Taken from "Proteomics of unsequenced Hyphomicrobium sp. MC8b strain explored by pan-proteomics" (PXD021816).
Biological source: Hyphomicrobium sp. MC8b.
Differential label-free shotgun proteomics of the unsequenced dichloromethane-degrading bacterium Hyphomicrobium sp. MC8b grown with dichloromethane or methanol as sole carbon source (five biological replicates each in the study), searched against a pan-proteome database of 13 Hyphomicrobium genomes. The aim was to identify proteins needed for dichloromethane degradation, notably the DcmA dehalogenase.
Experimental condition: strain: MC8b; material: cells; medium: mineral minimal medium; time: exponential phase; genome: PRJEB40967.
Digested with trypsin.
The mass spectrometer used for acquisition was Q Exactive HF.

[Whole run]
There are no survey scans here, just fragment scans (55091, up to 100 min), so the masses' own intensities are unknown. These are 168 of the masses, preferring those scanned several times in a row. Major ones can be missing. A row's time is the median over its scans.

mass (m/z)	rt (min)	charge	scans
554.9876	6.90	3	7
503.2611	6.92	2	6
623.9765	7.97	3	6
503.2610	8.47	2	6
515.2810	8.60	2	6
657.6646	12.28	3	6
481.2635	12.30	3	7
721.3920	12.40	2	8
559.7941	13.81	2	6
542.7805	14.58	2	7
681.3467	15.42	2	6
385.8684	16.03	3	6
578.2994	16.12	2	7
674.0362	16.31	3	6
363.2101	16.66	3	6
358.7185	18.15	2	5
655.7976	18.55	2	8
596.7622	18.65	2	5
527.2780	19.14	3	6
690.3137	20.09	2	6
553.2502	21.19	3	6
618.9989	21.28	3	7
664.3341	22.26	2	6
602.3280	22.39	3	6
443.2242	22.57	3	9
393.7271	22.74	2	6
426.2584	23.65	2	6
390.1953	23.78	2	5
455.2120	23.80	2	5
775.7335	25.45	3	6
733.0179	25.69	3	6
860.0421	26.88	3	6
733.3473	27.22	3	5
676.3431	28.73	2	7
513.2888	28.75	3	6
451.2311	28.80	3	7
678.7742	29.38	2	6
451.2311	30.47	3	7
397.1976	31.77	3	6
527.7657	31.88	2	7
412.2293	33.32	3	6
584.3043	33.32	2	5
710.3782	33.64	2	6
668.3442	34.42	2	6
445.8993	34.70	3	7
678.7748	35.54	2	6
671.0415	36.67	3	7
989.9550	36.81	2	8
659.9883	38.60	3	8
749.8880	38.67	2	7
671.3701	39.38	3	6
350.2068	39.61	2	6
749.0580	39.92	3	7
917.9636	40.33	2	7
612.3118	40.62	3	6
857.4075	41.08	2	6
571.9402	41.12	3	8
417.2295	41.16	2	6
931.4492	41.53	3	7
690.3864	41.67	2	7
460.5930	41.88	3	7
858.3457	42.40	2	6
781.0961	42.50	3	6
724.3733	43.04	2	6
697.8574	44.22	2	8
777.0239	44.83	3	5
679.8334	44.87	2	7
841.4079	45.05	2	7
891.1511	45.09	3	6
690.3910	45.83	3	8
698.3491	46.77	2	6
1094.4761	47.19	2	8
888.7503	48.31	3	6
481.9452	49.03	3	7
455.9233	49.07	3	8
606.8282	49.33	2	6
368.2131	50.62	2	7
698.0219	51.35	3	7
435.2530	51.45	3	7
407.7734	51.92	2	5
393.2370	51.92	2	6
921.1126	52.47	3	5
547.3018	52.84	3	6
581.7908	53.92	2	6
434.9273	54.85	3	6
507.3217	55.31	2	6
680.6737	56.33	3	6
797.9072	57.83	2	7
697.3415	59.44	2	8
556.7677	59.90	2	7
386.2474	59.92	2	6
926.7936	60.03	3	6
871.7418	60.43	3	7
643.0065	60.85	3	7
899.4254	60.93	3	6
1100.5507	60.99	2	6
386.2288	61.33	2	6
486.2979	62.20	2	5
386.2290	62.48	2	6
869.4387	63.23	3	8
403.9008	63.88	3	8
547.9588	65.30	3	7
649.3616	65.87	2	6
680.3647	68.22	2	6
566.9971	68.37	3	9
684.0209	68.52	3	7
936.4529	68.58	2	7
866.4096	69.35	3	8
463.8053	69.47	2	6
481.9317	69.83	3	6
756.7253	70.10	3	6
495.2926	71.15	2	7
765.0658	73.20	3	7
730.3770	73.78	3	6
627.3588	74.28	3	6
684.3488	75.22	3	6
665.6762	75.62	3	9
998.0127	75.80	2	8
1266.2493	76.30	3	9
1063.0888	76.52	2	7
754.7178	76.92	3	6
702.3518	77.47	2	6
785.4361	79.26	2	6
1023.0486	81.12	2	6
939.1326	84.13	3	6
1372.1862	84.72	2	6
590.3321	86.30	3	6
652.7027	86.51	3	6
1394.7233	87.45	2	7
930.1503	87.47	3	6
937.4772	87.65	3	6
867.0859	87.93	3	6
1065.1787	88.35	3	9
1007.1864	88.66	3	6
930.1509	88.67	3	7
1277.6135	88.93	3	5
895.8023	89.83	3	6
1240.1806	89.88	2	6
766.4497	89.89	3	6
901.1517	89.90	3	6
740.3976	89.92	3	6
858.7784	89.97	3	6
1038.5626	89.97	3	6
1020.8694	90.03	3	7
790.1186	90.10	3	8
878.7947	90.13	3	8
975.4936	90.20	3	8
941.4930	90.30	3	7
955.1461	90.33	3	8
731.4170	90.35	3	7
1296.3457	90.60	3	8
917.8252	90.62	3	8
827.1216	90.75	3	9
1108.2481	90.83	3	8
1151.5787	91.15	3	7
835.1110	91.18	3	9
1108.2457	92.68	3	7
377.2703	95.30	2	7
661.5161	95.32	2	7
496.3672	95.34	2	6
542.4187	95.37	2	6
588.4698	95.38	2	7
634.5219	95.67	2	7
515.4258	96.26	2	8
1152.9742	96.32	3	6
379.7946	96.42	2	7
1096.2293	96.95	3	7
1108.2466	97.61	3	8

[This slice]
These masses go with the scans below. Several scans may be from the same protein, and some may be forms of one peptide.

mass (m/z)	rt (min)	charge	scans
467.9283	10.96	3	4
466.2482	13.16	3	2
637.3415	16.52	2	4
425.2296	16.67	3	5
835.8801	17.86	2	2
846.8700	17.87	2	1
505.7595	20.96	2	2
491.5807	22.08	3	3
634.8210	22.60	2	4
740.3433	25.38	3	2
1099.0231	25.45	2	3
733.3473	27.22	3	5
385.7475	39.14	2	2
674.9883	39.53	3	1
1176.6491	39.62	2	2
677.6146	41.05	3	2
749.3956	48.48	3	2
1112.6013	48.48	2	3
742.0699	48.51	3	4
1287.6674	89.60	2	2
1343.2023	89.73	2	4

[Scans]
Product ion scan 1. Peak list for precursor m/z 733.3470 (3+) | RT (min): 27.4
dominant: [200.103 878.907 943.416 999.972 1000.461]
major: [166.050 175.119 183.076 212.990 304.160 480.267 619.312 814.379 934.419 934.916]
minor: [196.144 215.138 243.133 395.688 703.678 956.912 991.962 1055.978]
Annotation: 175.119 = y1 +R, 304.160 = y2 +E, 480.267 = y7^2+, 619.312 = y9^2+ +YD, 814.379 = y13^2+, 878.907 = y14^2+ +E, 943.416 = y15^2+ +E, 999.972 = y16^2+ +I, 200.103 = b2 +AQ, 934.419 = y15-H2O^2+, 934.916 = y15-NH3^2+, 183.076 = b2-NH3, 215.138 = int(IE-CO), 243.133 = int(IE)
Best match: AQIEETSSDYDREKLQ(deam)ER (confidence 0.85)
Source protein: Chaperonin GroEL (groEL, A0A1I7MYD5, Hyphomicrobium facile)

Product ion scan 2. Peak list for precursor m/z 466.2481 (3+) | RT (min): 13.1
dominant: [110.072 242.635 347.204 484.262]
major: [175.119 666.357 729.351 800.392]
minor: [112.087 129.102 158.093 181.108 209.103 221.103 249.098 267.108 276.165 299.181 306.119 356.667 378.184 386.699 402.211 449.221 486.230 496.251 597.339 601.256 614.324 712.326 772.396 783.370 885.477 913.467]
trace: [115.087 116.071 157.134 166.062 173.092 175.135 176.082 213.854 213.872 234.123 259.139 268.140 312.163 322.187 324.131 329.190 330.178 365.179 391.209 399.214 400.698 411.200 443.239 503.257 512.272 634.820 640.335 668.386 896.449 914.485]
Annotation: 175.119 = y1 +R, 276.165 = y2 +T, 347.204 = y3 +A, 484.262 = y4 +H, 242.635 = y4^2+, 597.339 = y5 +L, 299.181 = y5^2+, 668.386 = y6 +A, 634.820 = y11^2+, 614.324 = b5, 729.351 = b6 +D, 365.179 = b6^2+, 800.392 = b7 +A, 400.698 = b7^2+, 913.467 = b8 +L, 158.093 = y1-NH3, 259.139 = y2-NH3, 329.190 = y3-H2O, 330.178 = y3-NH3, 234.123 = y4-NH3^2+, 712.326 = b6-NH3, 356.667 = b6-NH3^2+, 783.370 = b7-NH3, 896.449 = b8-NH3, 772.396 = a7, 885.477 = a8, 173.092 = int(AT), 181.108 = int(HA-CO), 209.103 = int(HA), 322.187 = int(ALH), 486.230 = int(DRVD), 110.072 = imm H, 112.087 = imm R-NH3
Best match: KDRVDDALHATR (confidence 0.99)
Source protein: Chaperonin GroEL (groEL, A0A1I7MYD5, Hyphomicrobium facile)

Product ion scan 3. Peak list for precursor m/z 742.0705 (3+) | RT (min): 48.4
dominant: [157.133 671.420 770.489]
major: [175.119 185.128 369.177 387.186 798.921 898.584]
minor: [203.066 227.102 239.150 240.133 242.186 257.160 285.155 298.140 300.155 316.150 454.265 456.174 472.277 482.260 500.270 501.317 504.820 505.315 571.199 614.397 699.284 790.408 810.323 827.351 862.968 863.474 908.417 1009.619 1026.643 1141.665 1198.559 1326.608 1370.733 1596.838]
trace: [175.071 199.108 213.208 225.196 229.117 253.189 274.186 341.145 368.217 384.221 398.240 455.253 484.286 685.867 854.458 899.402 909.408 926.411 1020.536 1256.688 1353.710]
Annotation: 175.119 = y1 +R, 274.186 = y2 +V, 501.317 = y4 +NI, 614.397 = y5 +I, 671.420 = y6 +G, 770.489 = y7 +V, 898.584 = y8 +K, 1026.643 = y9 +Q, 1141.665 = y10 +D, 1256.688 = y11 +D, 1370.733 = y12 +N, 685.867 = y12^2+, 1596.838 = y14 +PE, 798.921 = y14^2+, 862.968 = y15^2+ +K, 1020.536 = y18^2+ +DSL, 185.128 = b2 +AL, 300.155 = b3 +D, 387.186 = b4 +S, 500.270 = b5 +L, 854.458 = b8 +KPE, 1198.559 = b11 +NDD, 1326.608 = b12 +Q, 257.160 = y2-NH3, 484.286 = y4-NH3, 1009.619 = y9-NH3, 505.315 = y9-NH3^2+, 1353.710 = y12-NH3, 790.408 = y14-NH3^2+, 369.177 = b4-H2O, 482.260 = b5-H2O, 157.133 = a2, 472.277 = a5, 175.071 = int(DS-CO), 199.108 = int(PE-CO), 203.066 = int(DS), 227.102 = int(PE), 229.117 = int(LD), 242.186 = int(LK), 285.155 = int(GIN), 298.140 = int(LDS-H2O), 316.150 = int(LDS), 341.145 = int(PEN), 384.221 = int(VGIN), 398.240 = int(GINI), 456.174 = int(PEND), 571.199 = int(PENDD), 863.474 = y15^2+ isotope
Best match: ALDSLKPENDDQKVGINIVR (confidence 0.99)
Source protein: Chaperonin GroEL (groEL, A0A1I7MYD5, Hyphomicrobium facile)

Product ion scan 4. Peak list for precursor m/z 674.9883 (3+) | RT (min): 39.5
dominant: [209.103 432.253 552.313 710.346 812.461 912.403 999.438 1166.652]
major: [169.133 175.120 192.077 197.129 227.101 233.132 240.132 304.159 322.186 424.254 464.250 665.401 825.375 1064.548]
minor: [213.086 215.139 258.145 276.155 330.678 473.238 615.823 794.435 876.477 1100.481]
Annotation: 276.155 = y2 +EK, 432.253 = y3 +R, 710.346 = y5 +YD, 825.375 = y6 +D, 912.403 = y7 +S, 999.438 = y8 +S, 1100.481 = y9 +T, 424.254 = b4, 552.313 = b5 +Q, 665.401 = b6 +I, 794.435 = b7 +E, 258.145 = y2-H2O, 197.129 = a2
Best match: (pyro)-QIKAQIEETSSDYDREK (confidence 0.90)
Source protein: Chaperonin GroEL (groEL, A0A1I7MYD5, Hyphomicrobium facile)

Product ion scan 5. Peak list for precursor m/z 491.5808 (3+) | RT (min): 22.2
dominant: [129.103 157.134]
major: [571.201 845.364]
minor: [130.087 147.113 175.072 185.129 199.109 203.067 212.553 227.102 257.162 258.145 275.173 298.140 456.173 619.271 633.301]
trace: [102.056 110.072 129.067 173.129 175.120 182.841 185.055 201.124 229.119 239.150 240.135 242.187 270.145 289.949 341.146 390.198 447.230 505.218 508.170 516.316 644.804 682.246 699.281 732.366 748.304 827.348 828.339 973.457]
Compared with scan 3, this peptide measures about 751.47 Da lighter. Recurring here: scan 3's b2. Shifted by that mass: scan 3's y8 to 147.113 (y1 here), y9 to 275.173 (y2 here), y10 to 390.198 (y3 here), y11 to 505.218 (y4 here), y12 to 619.271 (y5 here).
Annotation: 147.113 = y1 +K, 275.173 = y2 +Q, 390.198 = y3 +D, 505.218 = y4 +D, 619.271 = y5 +N, 748.304 = y6 +E, 845.364 = y7 +P, 973.457 = y8 +K, 644.804 = y11^2+ +DSL, 185.129 = b2 +AL, 129.103 = y1-H2O, 130.087 = y1-NH3, 257.162 = y2-H2O, 258.145 = y2-NH3, 827.348 = y7-H2O, 828.339 = y7-NH3, 157.134 = a2, 173.129 = int(SL-CO), 175.072 = int(DS-CO), 185.055 = int(DS-H2O), 199.109 = int(PE-CO), 201.124 = int(SL), 203.067 = int(DS), 227.102 = int(PE), 229.119 = int(LD), 242.187 = int(LK), 341.146 = int(PEN), 456.173 = int(PEND), 571.201 = int(PENDD), 102.056 = imm E
Best match: ALDSLKPENDDQK (confidence 0.85) / SLDALKPENDDQK (confidence 0.10)
More than one sequence is compatible with the scan.
Source protein: Chaperonin GroEL (groEL, A0A1I7MYD5, Hyphomicrobium facile)

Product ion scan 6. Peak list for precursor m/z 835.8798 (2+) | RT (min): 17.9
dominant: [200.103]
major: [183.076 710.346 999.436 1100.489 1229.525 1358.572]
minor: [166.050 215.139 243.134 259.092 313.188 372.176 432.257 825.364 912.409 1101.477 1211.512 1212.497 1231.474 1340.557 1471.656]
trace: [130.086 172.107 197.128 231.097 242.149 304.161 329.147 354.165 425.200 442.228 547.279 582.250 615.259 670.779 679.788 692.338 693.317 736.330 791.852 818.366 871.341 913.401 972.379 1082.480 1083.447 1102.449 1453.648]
Against scan 4, this peptide measures about 352.20 Da lighter. The peaks in common include that scan's y3, y5, y6, y7, y8 and y9. Moved by the same mass: that scan's b7 to 442.228 (b4 here).
Annotation: 432.257 = y3 +REK, 547.279 = y4 +D, 710.346 = y5 +Y, 825.364 = y6 +D, 912.409 = y7 +S, 999.436 = y8 +S, 1100.489 = y9 +T, 1229.525 = y10 +E, 615.259 = y10^2+, 1358.572 = y11 +E, 679.788 = y11^2+, 1471.656 = y12 +I, 736.330 = y12^2+, 200.103 = b2 +AQ, 313.188 = b3 +I, 442.228 = b4 +E, 130.086 = y1-NH3, 692.338 = y5-H2O, 693.317 = y5-NH3, 1082.480 = y9-H2O, 1083.447 = y9-NH3, 1211.512 = y10-H2O, 1212.497 = y10-NH3, 1340.557 = y11-H2O, 670.779 = y11-H2O^2+, 1453.648 = y12-H2O, 791.852 = y13-NH3^2+, 183.076 = b2-NH3, 425.200 = b4-NH3, 172.107 = a2, 215.139 = int(IE-CO), 231.097 = int(ET), 242.149 = int(QI), 243.134 = int(IE), 259.092 = int(EE), 354.165 = int(IEE-H2O), 372.176 = int(IEE)
Best match: AQIEETSSDYDREK (confidence 0.99)
Source protein: Chaperonin GroEL (groEL, A0A1I7MYD5, Hyphomicrobium facile)

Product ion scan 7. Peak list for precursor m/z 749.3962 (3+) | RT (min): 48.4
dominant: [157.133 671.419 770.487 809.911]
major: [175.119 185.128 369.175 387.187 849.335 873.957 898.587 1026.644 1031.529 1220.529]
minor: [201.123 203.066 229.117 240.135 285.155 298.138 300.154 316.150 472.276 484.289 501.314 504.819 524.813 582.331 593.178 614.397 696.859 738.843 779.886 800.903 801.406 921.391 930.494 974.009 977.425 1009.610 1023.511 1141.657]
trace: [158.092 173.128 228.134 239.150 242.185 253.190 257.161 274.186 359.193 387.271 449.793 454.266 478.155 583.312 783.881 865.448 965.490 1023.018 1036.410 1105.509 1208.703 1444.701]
Against scan 3, the neutral mass is about 21.98 Da heavier. Shared peaks include that scan's y2, y4, y5, y6, y7, y8, y9 and y10. Moved by the same mass, divided by the ion's charge: scan 3's b11 to 1220.529, y12^2+ to 696.859, y14^2+ to 809.911, y15^2+ to 873.957, y18^2+ to 1031.529.
Annotation: 175.119 = y1 +R, 274.186 = y2 +V, 387.271 = y3 +I, 501.314 = y4 +N, 614.397 = y5 +I, 671.419 = y6 +G, 770.487 = y7 +V, 898.587 = y8 +K, 449.793 = y8^2+, 1026.644 = y9 +Q, 1141.657 = y10 +D, 696.859 = y12^2+ +ND(na), 809.911 = y14^2+ +PE, 873.957 = y15^2+ +K, 930.494 = y16^2+ +L, 974.009 = y17^2+ +S, 1031.529 = y18^2+ +D, 185.128 = b2 +AL, 300.154 = b3 +D, 387.187 = b4 +S, 1105.509 = b10, 1220.529 = b11 +D, 738.843 = b13^2+ +QK, 158.092 = y1-NH3, 257.161 = y2-NH3, 484.289 = y4-NH3, 1009.610 = y9-NH3, 800.903 = y14-H2O^2+, 801.406 = y14-NH3^2+, 865.448 = y15-NH3^2+, 965.490 = y17-NH3^2+, 1023.018 = y18-NH3^2+, 369.175 = b4-H2O, 157.133 = a2, 359.193 = a4, 173.128 = int(SL-CO), 201.123 = int(SL), 203.066 = int(DS), 228.134 = int(IN), 229.117 = int(LD), 242.185 = int(LK), 285.155 = int(GIN), 298.138 = int(LDS-H2O), 316.150 = int(LDS), 478.155 = int(PEND(na)), 593.178 = int(PEND(na)D), 1023.511 = y18-NH3^2+ isotope
Best match: ALDSLKPENDDQKVGINIVR and a sodium ion in place of a proton (+21.982 Da), position not fixed by the fragments (confidence 0.90)
Source protein: Chaperonin GroEL (groEL, A0A1I7MYD5, Hyphomicrobium facile)

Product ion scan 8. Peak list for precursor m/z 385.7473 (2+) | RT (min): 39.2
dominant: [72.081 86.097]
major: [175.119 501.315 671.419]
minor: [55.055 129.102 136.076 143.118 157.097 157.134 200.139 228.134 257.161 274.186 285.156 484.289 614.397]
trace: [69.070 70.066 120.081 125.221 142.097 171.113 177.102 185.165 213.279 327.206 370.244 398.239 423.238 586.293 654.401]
Relative to scan 3, the neutral mass is about 1453.71 Da lighter. The peaks in common include scan 3's y1, y2, y4, y5 and y6.
Annotation: 175.119 = y1 +R, 274.186 = y2 +V, 501.315 = y4 +NI, 614.397 = y5 +I, 671.419 = y6 +G, 157.097 = b2 +VG, 257.161 = y2-NH3, 370.244 = y3-NH3, 484.289 = y4-NH3, 129.102 = a2, 143.118 = int(GI-CO), 171.113 = int(GI), 200.139 = int(IN-CO), 228.134 = int(IN), 285.156 = int(GIN), 398.239 = int(GINI), 72.081 = imm V, 86.097 = imm L/I
Best match: VGINIVR (confidence 0.90)
Source protein: Chaperonin GroEL (groEL, A0A1I7MYD5, Hyphomicrobium facile)

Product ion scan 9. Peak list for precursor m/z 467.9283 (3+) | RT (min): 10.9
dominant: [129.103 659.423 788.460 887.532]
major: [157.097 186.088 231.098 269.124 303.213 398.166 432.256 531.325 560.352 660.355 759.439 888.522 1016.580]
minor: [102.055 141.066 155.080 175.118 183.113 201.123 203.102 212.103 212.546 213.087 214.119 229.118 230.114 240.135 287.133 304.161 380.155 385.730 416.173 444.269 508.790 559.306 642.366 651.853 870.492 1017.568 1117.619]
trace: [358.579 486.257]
Annotation: 303.213 = y2 +RK, 432.256 = y3 +E, 560.352 = y4 +K, 659.423 = y5 +V, 788.460 = y6 +E, 887.532 = y7 +V, 444.269 = y7^2+, 1016.580 = y8 +E, 508.790 = y8^2+, 1117.619 = y9 +T, 651.853 = y12^2+ +GGA, 157.097 = b2 +VG, 214.119 = b3 +G, 385.730 = y6-H2O^2+, 129.103 = a2, 186.088 = int(GGA), 201.123 = int(EV-CO), 203.102 = int(TE-CO), 212.103 = int(GAT-H2O), 213.087 = int(TE-H2O), 229.118 = int(EV), 230.114 = int(GAT), 231.098 = int(TE), 287.133 = int(GGAT), 486.257 = int(EVKE), 102.055 = imm E
Best match: VGGATEVEVKERK (confidence 0.99)
Source protein: Chaperonin GroEL (groEL, A0A1I7MYD5, Hyphomicrobium facile)

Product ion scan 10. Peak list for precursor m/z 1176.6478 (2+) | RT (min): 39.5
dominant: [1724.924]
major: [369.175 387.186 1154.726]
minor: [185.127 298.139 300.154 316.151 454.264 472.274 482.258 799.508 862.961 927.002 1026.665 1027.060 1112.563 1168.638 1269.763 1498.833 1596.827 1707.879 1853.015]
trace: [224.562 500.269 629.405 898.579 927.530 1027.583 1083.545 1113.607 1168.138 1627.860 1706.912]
Compared with scan 3, the neutral mass is about 128.09 Da heavier. Shared peaks include scan 3's b2, b3, b4 and b5. Shifted by that mass: scan 3's y4 to 629.405 (y5 here), y6 to 799.508 (y7 here), y7 to 898.579 (y8 here), y8 to 1026.665 (y9 here), y9 to 1154.726 (y10 here).
Annotation: 629.405 = y5, 799.508 = y7 +GI, 898.579 = y8 +V, 1026.665 = y9 +K, 1154.726 = y10 +Q, 1269.763 = y11 +D, 1498.833 = y13 +ND, 1627.860 = y14 +E, 1724.924 = y15 +P, 862.961 = y15^2+, 1853.015 = y16 +K, 927.002 = y16^2+, 1027.060 = y18^2+ +SL, 185.127 = b2 +AL, 300.154 = b3 +D, 387.186 = b4 +S, 500.269 = b5 +L, 1083.545 = b10, 1706.912 = y15-H2O, 1707.879 = y15-NH3, 369.175 = b4-H2O, 482.258 = b5-H2O, 472.274 = a5, 1168.138 = precursor-NH3^2+, 298.139 = int(LDS-H2O), 316.151 = int(LDS), 1168.638 = precursor-NH3^2+ isotope
Best match: ALDSLKPENDDQKVGINIVRK (confidence 0.98)
Source protein: Chaperonin GroEL (groEL, A0A1I7MYD5, Hyphomicrobium facile)

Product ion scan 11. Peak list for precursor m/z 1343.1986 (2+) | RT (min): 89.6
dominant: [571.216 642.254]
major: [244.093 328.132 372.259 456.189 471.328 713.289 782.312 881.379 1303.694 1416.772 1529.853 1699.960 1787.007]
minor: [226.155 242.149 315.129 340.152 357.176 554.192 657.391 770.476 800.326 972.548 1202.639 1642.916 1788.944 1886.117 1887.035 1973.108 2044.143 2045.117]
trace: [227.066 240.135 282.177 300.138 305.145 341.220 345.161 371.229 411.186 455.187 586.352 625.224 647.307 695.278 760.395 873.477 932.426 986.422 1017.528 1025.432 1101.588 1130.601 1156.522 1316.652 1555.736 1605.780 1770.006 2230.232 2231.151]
Annotation: 372.259 = y3 +PKK, 471.328 = y4 +V, 586.352 = y5 +D, 657.391 = y6 +A, 770.476 = y7 +I, 972.548 = y9 +AM, 1101.588 = y10 +E, 1202.639 = y11 +T, 1303.694 = y12 +T, 1416.772 = y13 +I, 1529.853 = y14 +L, 1699.960 = y16 +GL, 1787.007 = y17 +S, 1973.108 = y19 +SV, 2044.143 = y20 +A, 328.132 = b3 +C(pyrocam)AL, 456.189 = b4 +Q, 571.216 = b5 +D, 642.254 = b6 +A, 713.289 = b7 +A, 800.326 = b8 +S, 986.422 = b10 +VS, 1156.522 = b12 +GL, 554.192 = b5-NH3, 625.224 = b6-NH3, 695.278 = b7-H2O, 782.312 = b8-H2O, 881.379 = b9-H2O, 1025.432 = b11-H2O, 300.138 = a3, 226.155 = int(PK), 242.149 = int(LQ), 244.093 = int(QD), 315.129 = int(QDA), 357.176 = int(LQD), 371.229 = int(SGLL)
Best match: C(pyrocam)ALQDAASVSGLLITTEAMIADVPKK (confidence 0.70)
Source protein: Chaperonin GroEL (groEL, A0A1I7MYD5, Hyphomicrobium facile), if the peptide is right

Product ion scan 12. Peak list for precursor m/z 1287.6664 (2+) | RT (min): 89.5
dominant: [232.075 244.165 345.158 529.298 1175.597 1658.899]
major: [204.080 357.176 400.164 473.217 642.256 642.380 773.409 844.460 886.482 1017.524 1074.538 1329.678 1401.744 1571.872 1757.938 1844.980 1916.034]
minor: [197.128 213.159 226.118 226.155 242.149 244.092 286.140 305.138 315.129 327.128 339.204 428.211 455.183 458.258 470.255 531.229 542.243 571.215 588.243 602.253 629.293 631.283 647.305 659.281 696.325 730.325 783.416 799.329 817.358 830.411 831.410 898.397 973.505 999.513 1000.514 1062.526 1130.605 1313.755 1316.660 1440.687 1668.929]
Annotation: 244.165 = y2 +PK, 458.258 = y4 +DV, 529.298 = y5 +A, 642.380 = y6 +I, 773.409 = y7 +M, 844.460 = y8 +A, 973.505 = y9 +E, 1074.538 = y10 +T, 1175.597 = y11 +T, 1401.744 = y13 +LI, 1571.872 = y15 +GL, 1658.899 = y16 +S, 1757.938 = y17 +V, 1844.980 = y18 +S, 1916.034 = y19 +A, 232.075 = b2 +C(cam)A, 345.158 = b3 +L, 473.217 = b4 +Q, 588.243 = b5 +D, 659.281 = b6 +A, 730.325 = b7 +A, 817.358 = b8 +S, 226.155 = y2-H2O, 571.215 = b5-NH3, 642.256 = b6-NH3, 799.329 = b8-H2O, 898.397 = b9-H2O, 204.080 = a2, 631.283 = a6, 197.128 = int(VP), 242.149 = int(LQ), 244.092 = int(QD), 286.140 = int(ADV), 315.129 = int(QDA), 357.176 = int(LQD), 428.211 = int(ALQD)
Best match: C(cam)ALQDAASVSGLLITTEAMIADVPK (confidence 0.99)
Source protein: Chaperonin GroEL (groEL, A0A1I7MYD5, Hyphomicrobium facile)

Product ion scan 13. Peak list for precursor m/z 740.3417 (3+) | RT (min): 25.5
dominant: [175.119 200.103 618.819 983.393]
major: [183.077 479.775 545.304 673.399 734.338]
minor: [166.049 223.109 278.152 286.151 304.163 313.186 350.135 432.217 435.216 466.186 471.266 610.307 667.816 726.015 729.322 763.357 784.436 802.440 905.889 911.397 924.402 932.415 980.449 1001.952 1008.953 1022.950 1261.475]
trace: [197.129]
Relative to scan 1, the neutral mass is about 20.98 Da heavier. Shared peaks include scan 1's b2, y1 and y2.
Annotation: 175.119 = y1 +R, 304.163 = y2 +E, 432.217 = y3 +Q, 545.304 = y4 +L, 673.399 = y5 +K, 802.440 = y6 +E, 479.775 = y7^2+ +R, 618.819 = y9^2+ +YD, 763.357 = y12^2+ +SSD, 200.103 = b2 +AQ, 313.186 = b3 +I, 983.393 = b9, 1261.475 = b11 +YD, 1022.950 = b17^2+, 286.151 = y2-H2O, 784.436 = y6-H2O, 471.266 = y7-NH3^2+, 610.307 = y9-NH3^2+, 667.816 = y10-NH3^2+, 1001.952 = y16-NH3^2+, 183.077 = b2-NH3, 734.338 = precursor-H2O^3+
Best match: AQIEETSSDYDREKLQER and a sodium ion in place of a proton (+21.982 Da), position not fixed by the fragments (confidence 0.90)
Source protein: Chaperonin GroEL (groEL, A0A1I7MYD5, Hyphomicrobium facile)

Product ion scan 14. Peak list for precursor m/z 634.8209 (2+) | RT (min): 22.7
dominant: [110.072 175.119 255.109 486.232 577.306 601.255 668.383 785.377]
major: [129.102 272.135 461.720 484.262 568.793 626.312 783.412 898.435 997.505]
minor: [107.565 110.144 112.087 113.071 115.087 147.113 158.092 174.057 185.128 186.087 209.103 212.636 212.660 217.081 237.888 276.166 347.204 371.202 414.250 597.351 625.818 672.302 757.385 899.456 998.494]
Compared with scan 2, the neutral mass is about 128.10 Da lighter. Shared peaks include scan 2's y1, y2, y3, y4, y5 and y6. Moved by the same mass: that scan's b5 to 486.232 (b4 here), b6 to 601.255 (b5 here), b8 to 785.377 (b7 here).
Annotation: 175.119 = y1 +R, 276.166 = y2 +T, 347.204 = y3 +A, 484.262 = y4 +H, 597.351 = y5 +L, 668.383 = y6 +A, 783.412 = y7 +D, 898.435 = y8 +D, 997.505 = y9 +V, 577.306 = y10^2+ +R, 272.135 = b2 +DR, 371.202 = b3 +V, 486.232 = b4 +D, 601.255 = b5 +D, 785.377 = b7 +AL, 461.720 = b8^2+ +H, 158.092 = y1-NH3, 568.793 = y10-NH3^2+, 255.109 = b2-NH3, 757.385 = a7, 625.818 = precursor-H2O^2+, 626.312 = precursor-NH3^2+, 185.128 = int(AL), 209.103 = int(HA), 110.072 = imm H, 112.087 = imm R-NH3
Best match: DRVDDALHATR (confidence 0.99)
Source protein: Chaperonin GroEL (groEL, A0A1I7MYD5, Hyphomicrobium facile)

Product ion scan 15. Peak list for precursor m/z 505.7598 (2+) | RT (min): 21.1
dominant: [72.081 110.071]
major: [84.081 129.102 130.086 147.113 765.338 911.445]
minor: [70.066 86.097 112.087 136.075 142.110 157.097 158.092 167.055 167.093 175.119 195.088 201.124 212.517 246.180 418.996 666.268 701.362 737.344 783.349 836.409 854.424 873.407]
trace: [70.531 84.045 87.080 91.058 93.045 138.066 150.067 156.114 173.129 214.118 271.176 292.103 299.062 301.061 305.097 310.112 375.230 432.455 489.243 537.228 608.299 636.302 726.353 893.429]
Annotation: 147.113 = y1 +K, 246.180 = y2 +V, 854.424 = y8, 911.445 = y9 +G, 157.097 = b2 +VG, 214.118 = b3 +G, 537.228 = b6 +ATE(na), 636.302 = b7 +V, 765.338 = b8 +E, 130.086 = y1-NH3, 836.409 = y8-H2O, 893.429 = y9-H2O, 129.102 = a2, 608.299 = a7, 737.344 = a8, 72.081 = imm V, 84.045 = imm E-H2O, 84.081 = imm K-NH3
Best match: VGGATEVEVK with a sodium ion in place of a proton (+21.982 Da); the site is not settled (confidence 0.90)
Source protein: Chaperonin GroEL (groEL, A0A1I7MYD5, Hyphomicrobium facile)

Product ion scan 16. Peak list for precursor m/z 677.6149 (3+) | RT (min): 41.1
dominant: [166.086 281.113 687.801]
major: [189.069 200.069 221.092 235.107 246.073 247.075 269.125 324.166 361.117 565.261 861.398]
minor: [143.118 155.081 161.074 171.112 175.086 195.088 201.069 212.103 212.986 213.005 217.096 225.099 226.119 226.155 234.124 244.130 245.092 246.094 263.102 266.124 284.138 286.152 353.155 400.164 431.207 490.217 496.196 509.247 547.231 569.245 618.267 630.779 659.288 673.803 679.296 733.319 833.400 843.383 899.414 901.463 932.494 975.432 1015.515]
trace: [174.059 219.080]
Annotation: 166.086 = y1 +F, 281.113 = y2 +D, 244.130 = b2 +KD, 509.247 = b5 +AGH, 861.398 = b9, 565.261 = b13^2+, 630.779 = b14^2+ +M, 659.288 = b15^2+ +G, 687.801 = b16^2+ +G, 263.102 = y2-H2O, 226.119 = b2-H2O, 843.383 = b9-H2O, 679.296 = b16-NH3^2+, 833.400 = a9, 155.081 = int(PG), 161.074 = int(GM-CO), 189.069 = int(GM), 195.088 = int(GH), 212.103 = int(PGG), 219.080 = int(MD-CO), 225.099 = int(HS), 247.075 = int(MD), 266.124 = int(AGH), 269.125 = int(PGGG), 353.155 = int(AGHS), 361.117 = int(GGMD), 400.164 = int(PGGGM)
Best match: KDAGHSHGAPGGGMGGMGGMDF (confidence 0.85)

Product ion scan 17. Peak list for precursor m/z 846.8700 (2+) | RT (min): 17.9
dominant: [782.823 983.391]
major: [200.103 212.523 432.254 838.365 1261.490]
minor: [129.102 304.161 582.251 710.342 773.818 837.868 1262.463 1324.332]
Annotation: 432.254 = y3 +REK, 710.342 = y5 +YD, 200.103 = b2 +AQ, 983.391 = b9, 1261.490 = b11 +YD, 773.818 = b13^2+ +RE, 129.102 = y1-H2O, 837.868 = precursor-H2O^2+, 838.365 = precursor-NH3^2+
Best match: AQIEETSSDYDREK + a sodium ion in place of a proton (+21.982 Da) (site open) (confidence 0.40)
Source protein: Chaperonin GroEL (groEL, A0A1I7MYD5, Hyphomicrobium facile), if the peptide is right

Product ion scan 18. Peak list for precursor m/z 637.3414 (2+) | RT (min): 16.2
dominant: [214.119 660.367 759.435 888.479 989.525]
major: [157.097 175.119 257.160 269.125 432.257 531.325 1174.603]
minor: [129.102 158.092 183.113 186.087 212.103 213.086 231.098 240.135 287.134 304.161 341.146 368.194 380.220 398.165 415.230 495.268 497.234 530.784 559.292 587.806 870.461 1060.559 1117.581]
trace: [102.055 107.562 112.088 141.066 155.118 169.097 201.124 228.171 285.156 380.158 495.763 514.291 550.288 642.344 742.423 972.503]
Relative to scan 9, the neutral mass is about 128.09 Da lighter. Recurring here: scan 9's b2 and b3. Shifted by that mass: scan 9's y2 to 175.119 (y1 here), y3 to 304.161 (y2 here), y4 to 432.257 (y3 here), y5 to 531.325 (y4 here), y6 to 660.367 (y5 here).
Annotation: 175.119 = y1 +R, 304.161 = y2 +E, 432.257 = y3 +K, 531.325 = y4 +V, 660.367 = y5 +E, 759.435 = y6 +V, 380.220 = y6^2+, 888.479 = y7 +E, 989.525 = y8 +T, 495.268 = y8^2+, 1060.559 = y9 +A, 530.784 = y9^2+, 1117.581 = y10 +G, 559.292 = y10^2+, 1174.603 = y11 +G, 587.806 = y11^2+, 157.097 = b2 +VG, 214.119 = b3 +G, 285.156 = b4 +A, 550.288 = b11^2+, 158.092 = y1-NH3, 287.134 = y2-NH3, 415.230 = y3-NH3, 514.291 = y4-NH3, 870.461 = y7-H2O, 972.503 = y8-NH3, 368.194 = b5-H2O, 497.234 = b6-H2O, 129.102 = a2, 257.160 = a4, 186.087 = int(GGA), 213.086 = int(TE-H2O), 228.171 = int(VK), 231.098 = int(TE), 102.055 = imm E, 112.088 = imm R-NH3
Best match: VGGATEVEVKER (confidence 0.99)
Source protein: Chaperonin GroEL (groEL, A0A1I7MYD5, Hyphomicrobium facile)

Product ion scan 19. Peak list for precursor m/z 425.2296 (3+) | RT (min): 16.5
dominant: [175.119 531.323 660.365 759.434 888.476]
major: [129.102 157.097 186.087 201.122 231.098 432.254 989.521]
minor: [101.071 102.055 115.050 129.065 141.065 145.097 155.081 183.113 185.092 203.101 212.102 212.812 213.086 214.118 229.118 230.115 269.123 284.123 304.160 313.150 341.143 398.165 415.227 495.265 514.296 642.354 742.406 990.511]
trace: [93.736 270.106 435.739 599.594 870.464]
Same neutral mass as scan 18, in a different charge state and at about the same time. Shared peaks include scan 18's y2, y3, y4, y5, y6, y7, y8 and y8^2+.
Annotation: 175.119 = y1 +R, 304.160 = y2 +E, 432.254 = y3 +K, 531.323 = y4 +V, 660.365 = y5 +E, 759.434 = y6 +V, 888.476 = y7 +E, 989.521 = y8 +T, 495.265 = y8^2+, 157.097 = b2 +VG, 214.118 = b3 +G, 415.227 = y3-NH3, 514.296 = y4-NH3, 642.354 = y5-H2O, 742.406 = y6-NH3, 870.464 = y7-H2O, 435.739 = y7-H2O^2+, 129.102 = a2, 101.071 = int(GA-CO), 115.050 = int(GG), 129.065 = int(GA), 186.087 = int(GGA), 201.122 = int(EV-CO), 203.101 = int(TE-CO), 213.086 = int(TE-H2O), 229.118 = int(EV), 231.098 = int(TE), 102.055 = imm E
Best match: VGGATEVEVKER (confidence 0.99)
Source protein: Chaperonin GroEL (groEL, A0A1I7MYD5, Hyphomicrobium facile)

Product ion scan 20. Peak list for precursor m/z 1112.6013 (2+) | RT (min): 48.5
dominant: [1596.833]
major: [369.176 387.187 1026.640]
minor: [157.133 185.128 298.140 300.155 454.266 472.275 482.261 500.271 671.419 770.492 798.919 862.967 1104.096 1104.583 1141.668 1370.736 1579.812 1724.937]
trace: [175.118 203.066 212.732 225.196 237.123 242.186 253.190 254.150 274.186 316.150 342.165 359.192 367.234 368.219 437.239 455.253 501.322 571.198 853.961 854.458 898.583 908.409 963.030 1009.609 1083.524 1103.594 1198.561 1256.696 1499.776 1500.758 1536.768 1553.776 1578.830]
Same neutral mass as scan 3, at another charge and at about the same time. The peaks in common include scan 3's y8, y9, y10, y11, y12, y14, y14^2+ and y15^2+.
Annotation: 175.118 = y1 +R, 274.186 = y2 +V, 671.419 = y6, 770.492 = y7 +V, 898.583 = y8 +K, 1026.640 = y9 +Q, 1141.668 = y10 +D, 1256.696 = y11 +D, 1370.736 = y12 +N, 1499.776 = y13 +E, 1596.833 = y14 +P, 798.919 = y14^2+, 1724.937 = y15 +K, 862.967 = y15^2+, 963.030 = y17^2+ +SL, 185.128 = b2 +AL, 300.155 = b3 +D, 387.187 = b4 +S, 500.271 = b5 +L, 854.458 = b8 +KPE, 1083.524 = b10 +ND, 1198.561 = b11 +D, 1553.776 = b14 +QKV, 1009.609 = y9-NH3, 1578.830 = y14-H2O, 1579.812 = y14-NH3, 853.961 = y15-H2O^2+, 369.176 = b4-H2O, 482.261 = b5-H2O, 157.133 = a2, 359.192 = a4, 472.275 = a5, 1103.594 = precursor-H2O^2+, 1104.096 = precursor-NH3^2+, 203.066 = int(DS), 242.186 = int(LK), 298.140 = int(LDS-H2O), 316.150 = int(LDS), 571.198 = int(PENDD)
Best match: ALDSLKPENDDQKVGINIVR (confidence 0.95)
Source protein: Chaperonin GroEL (groEL, A0A1I7MYD5, Hyphomicrobium facile)

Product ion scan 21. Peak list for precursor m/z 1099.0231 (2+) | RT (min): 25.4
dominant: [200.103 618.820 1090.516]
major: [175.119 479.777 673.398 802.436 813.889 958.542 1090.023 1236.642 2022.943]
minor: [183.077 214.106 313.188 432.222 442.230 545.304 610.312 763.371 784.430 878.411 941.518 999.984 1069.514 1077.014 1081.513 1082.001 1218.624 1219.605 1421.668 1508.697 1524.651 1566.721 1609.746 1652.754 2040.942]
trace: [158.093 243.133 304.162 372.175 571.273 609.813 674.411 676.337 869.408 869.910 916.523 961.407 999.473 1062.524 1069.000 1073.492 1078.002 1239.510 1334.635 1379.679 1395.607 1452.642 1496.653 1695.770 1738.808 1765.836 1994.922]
Relative to scan 1, the neutral mass is about 0.99 Da lighter. The peaks in common include that scan's b2, y1 and y2. Moved by the same mass, divided by the ion's charge: scan 1's y9^2+ to 618.820, y13^2+ to 813.889, y14^2+ to 878.411, y16^2+ to 999.473.
Annotation: 175.119 = y1 +R, 304.162 = y2 +E, 432.222 = y3 +Q, 545.304 = y4 +L, 673.398 = y5 +K, 802.436 = y6 +E, 958.542 = y7 +R, 1236.642 = y9 +YD, 618.820 = y9^2+, 676.337 = y10^2+ +D, 763.371 = y12^2+ +SS, 813.889 = y13^2+ +T, 878.411 = y14^2+ +E, 999.473 = y16^2+ +IE, 200.103 = b2 +AQ, 313.188 = b3 +I, 442.230 = b4 +E, 571.273 = b5 +E, 961.407 = b9, 1239.510 = b11 +YD, 1395.607 = b12 +R, 1524.651 = b13 +E, 1652.754 = b14 +K, 1765.836 = b15 +L, 2022.943 = b17 +QE, 158.093 = y1-NH3, 784.430 = y6-H2O, 941.518 = y7-NH3, 1218.624 = y9-H2O, 1219.605 = y9-NH3, 609.813 = y9-H2O^2+, 610.312 = y9-NH3^2+, 1334.635 = y10-NH3, 1421.668 = y11-NH3, 1508.697 = y12-NH3, 1609.746 = y13-NH3, 1738.808 = y14-NH3, 869.408 = y14-H2O^2+, 869.910 = y14-NH3^2+, 183.077 = b2-NH3, 1496.653 = a13, 1994.922 = a17, 1090.023 = precursor-H2O^2+, 1090.516 = precursor-NH3^2+, 243.133 = int(IE), 372.175 = int(IEE)
Best match: AQIEETSSDYDREKLQER (confidence 0.99)
Source protein: Chaperonin GroEL (groEL, A0A1I7MYD5, Hyphomicrobium facile)

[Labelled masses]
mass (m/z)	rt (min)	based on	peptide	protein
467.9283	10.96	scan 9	VGGATEVEVKERK	groEL
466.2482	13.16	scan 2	KDRVDDALHATR	groEL
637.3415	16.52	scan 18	VGGATEVEVKER	groEL
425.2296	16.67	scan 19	VGGATEVEVKER	groEL
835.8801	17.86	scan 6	AQIEETSSDYDREK	groEL
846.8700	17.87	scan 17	AQIEETSSDYDREK and a sodium ion in place of a proton (+21.982 Da), position not fixed by the fragments (only a guess)	groEL, if the peptide is right
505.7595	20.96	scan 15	VGGATEVEVK with a sodium ion in place of a proton (+21.982 Da); the site is not settled	groEL
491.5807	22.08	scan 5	ALDSLKPENDDQK	groEL
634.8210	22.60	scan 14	DRVDDALHATR	groEL
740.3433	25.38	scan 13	AQIEETSSDYDREKLQER, carrying a sodium ion in place of a proton (+21.982 Da) at an undetermined site	groEL
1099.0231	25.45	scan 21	AQIEETSSDYDREKLQER	groEL
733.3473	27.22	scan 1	AQIEETSSDYDREKLQ(deam)ER	groEL
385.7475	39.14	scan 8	VGINIVR	groEL
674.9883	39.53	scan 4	(pyro)-QIKAQIEETSSDYDREK	groEL
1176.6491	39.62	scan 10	ALDSLKPENDDQKVGINIVRK	groEL
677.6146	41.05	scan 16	KDAGHSHGAPGGGMGGMGGMDF	-
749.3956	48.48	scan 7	ALDSLKPENDDQKVGINIVR + a sodium ion in place of a proton (+21.982 Da) (site open)	groEL
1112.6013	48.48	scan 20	ALDSLKPENDDQKVGINIVR	groEL
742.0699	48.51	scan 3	ALDSLKPENDDQKVGINIVR	groEL
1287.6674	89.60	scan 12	C(cam)ALQDAASVSGLLITTEAMIADVPK	groEL
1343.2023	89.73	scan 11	C(pyrocam)ALQDAASVSGLLITTEAMIADVPKK (uncertain)	groEL, if the peptide is right

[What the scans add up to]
- Scans 1, 2, 3, 4, 5, 6, 7, 8, 9, 10, 12, 13, 14, 15, 18, 19, 20 and 21: 13 peptides of Chaperonin GroEL (groEL, A0A1I7MYD5, Hyphomicrobium facile). These scans cover residues 347-367, 380-403, 424-444 and 502-526 of its 548 residues. Scans 11 and 17 may belong here too.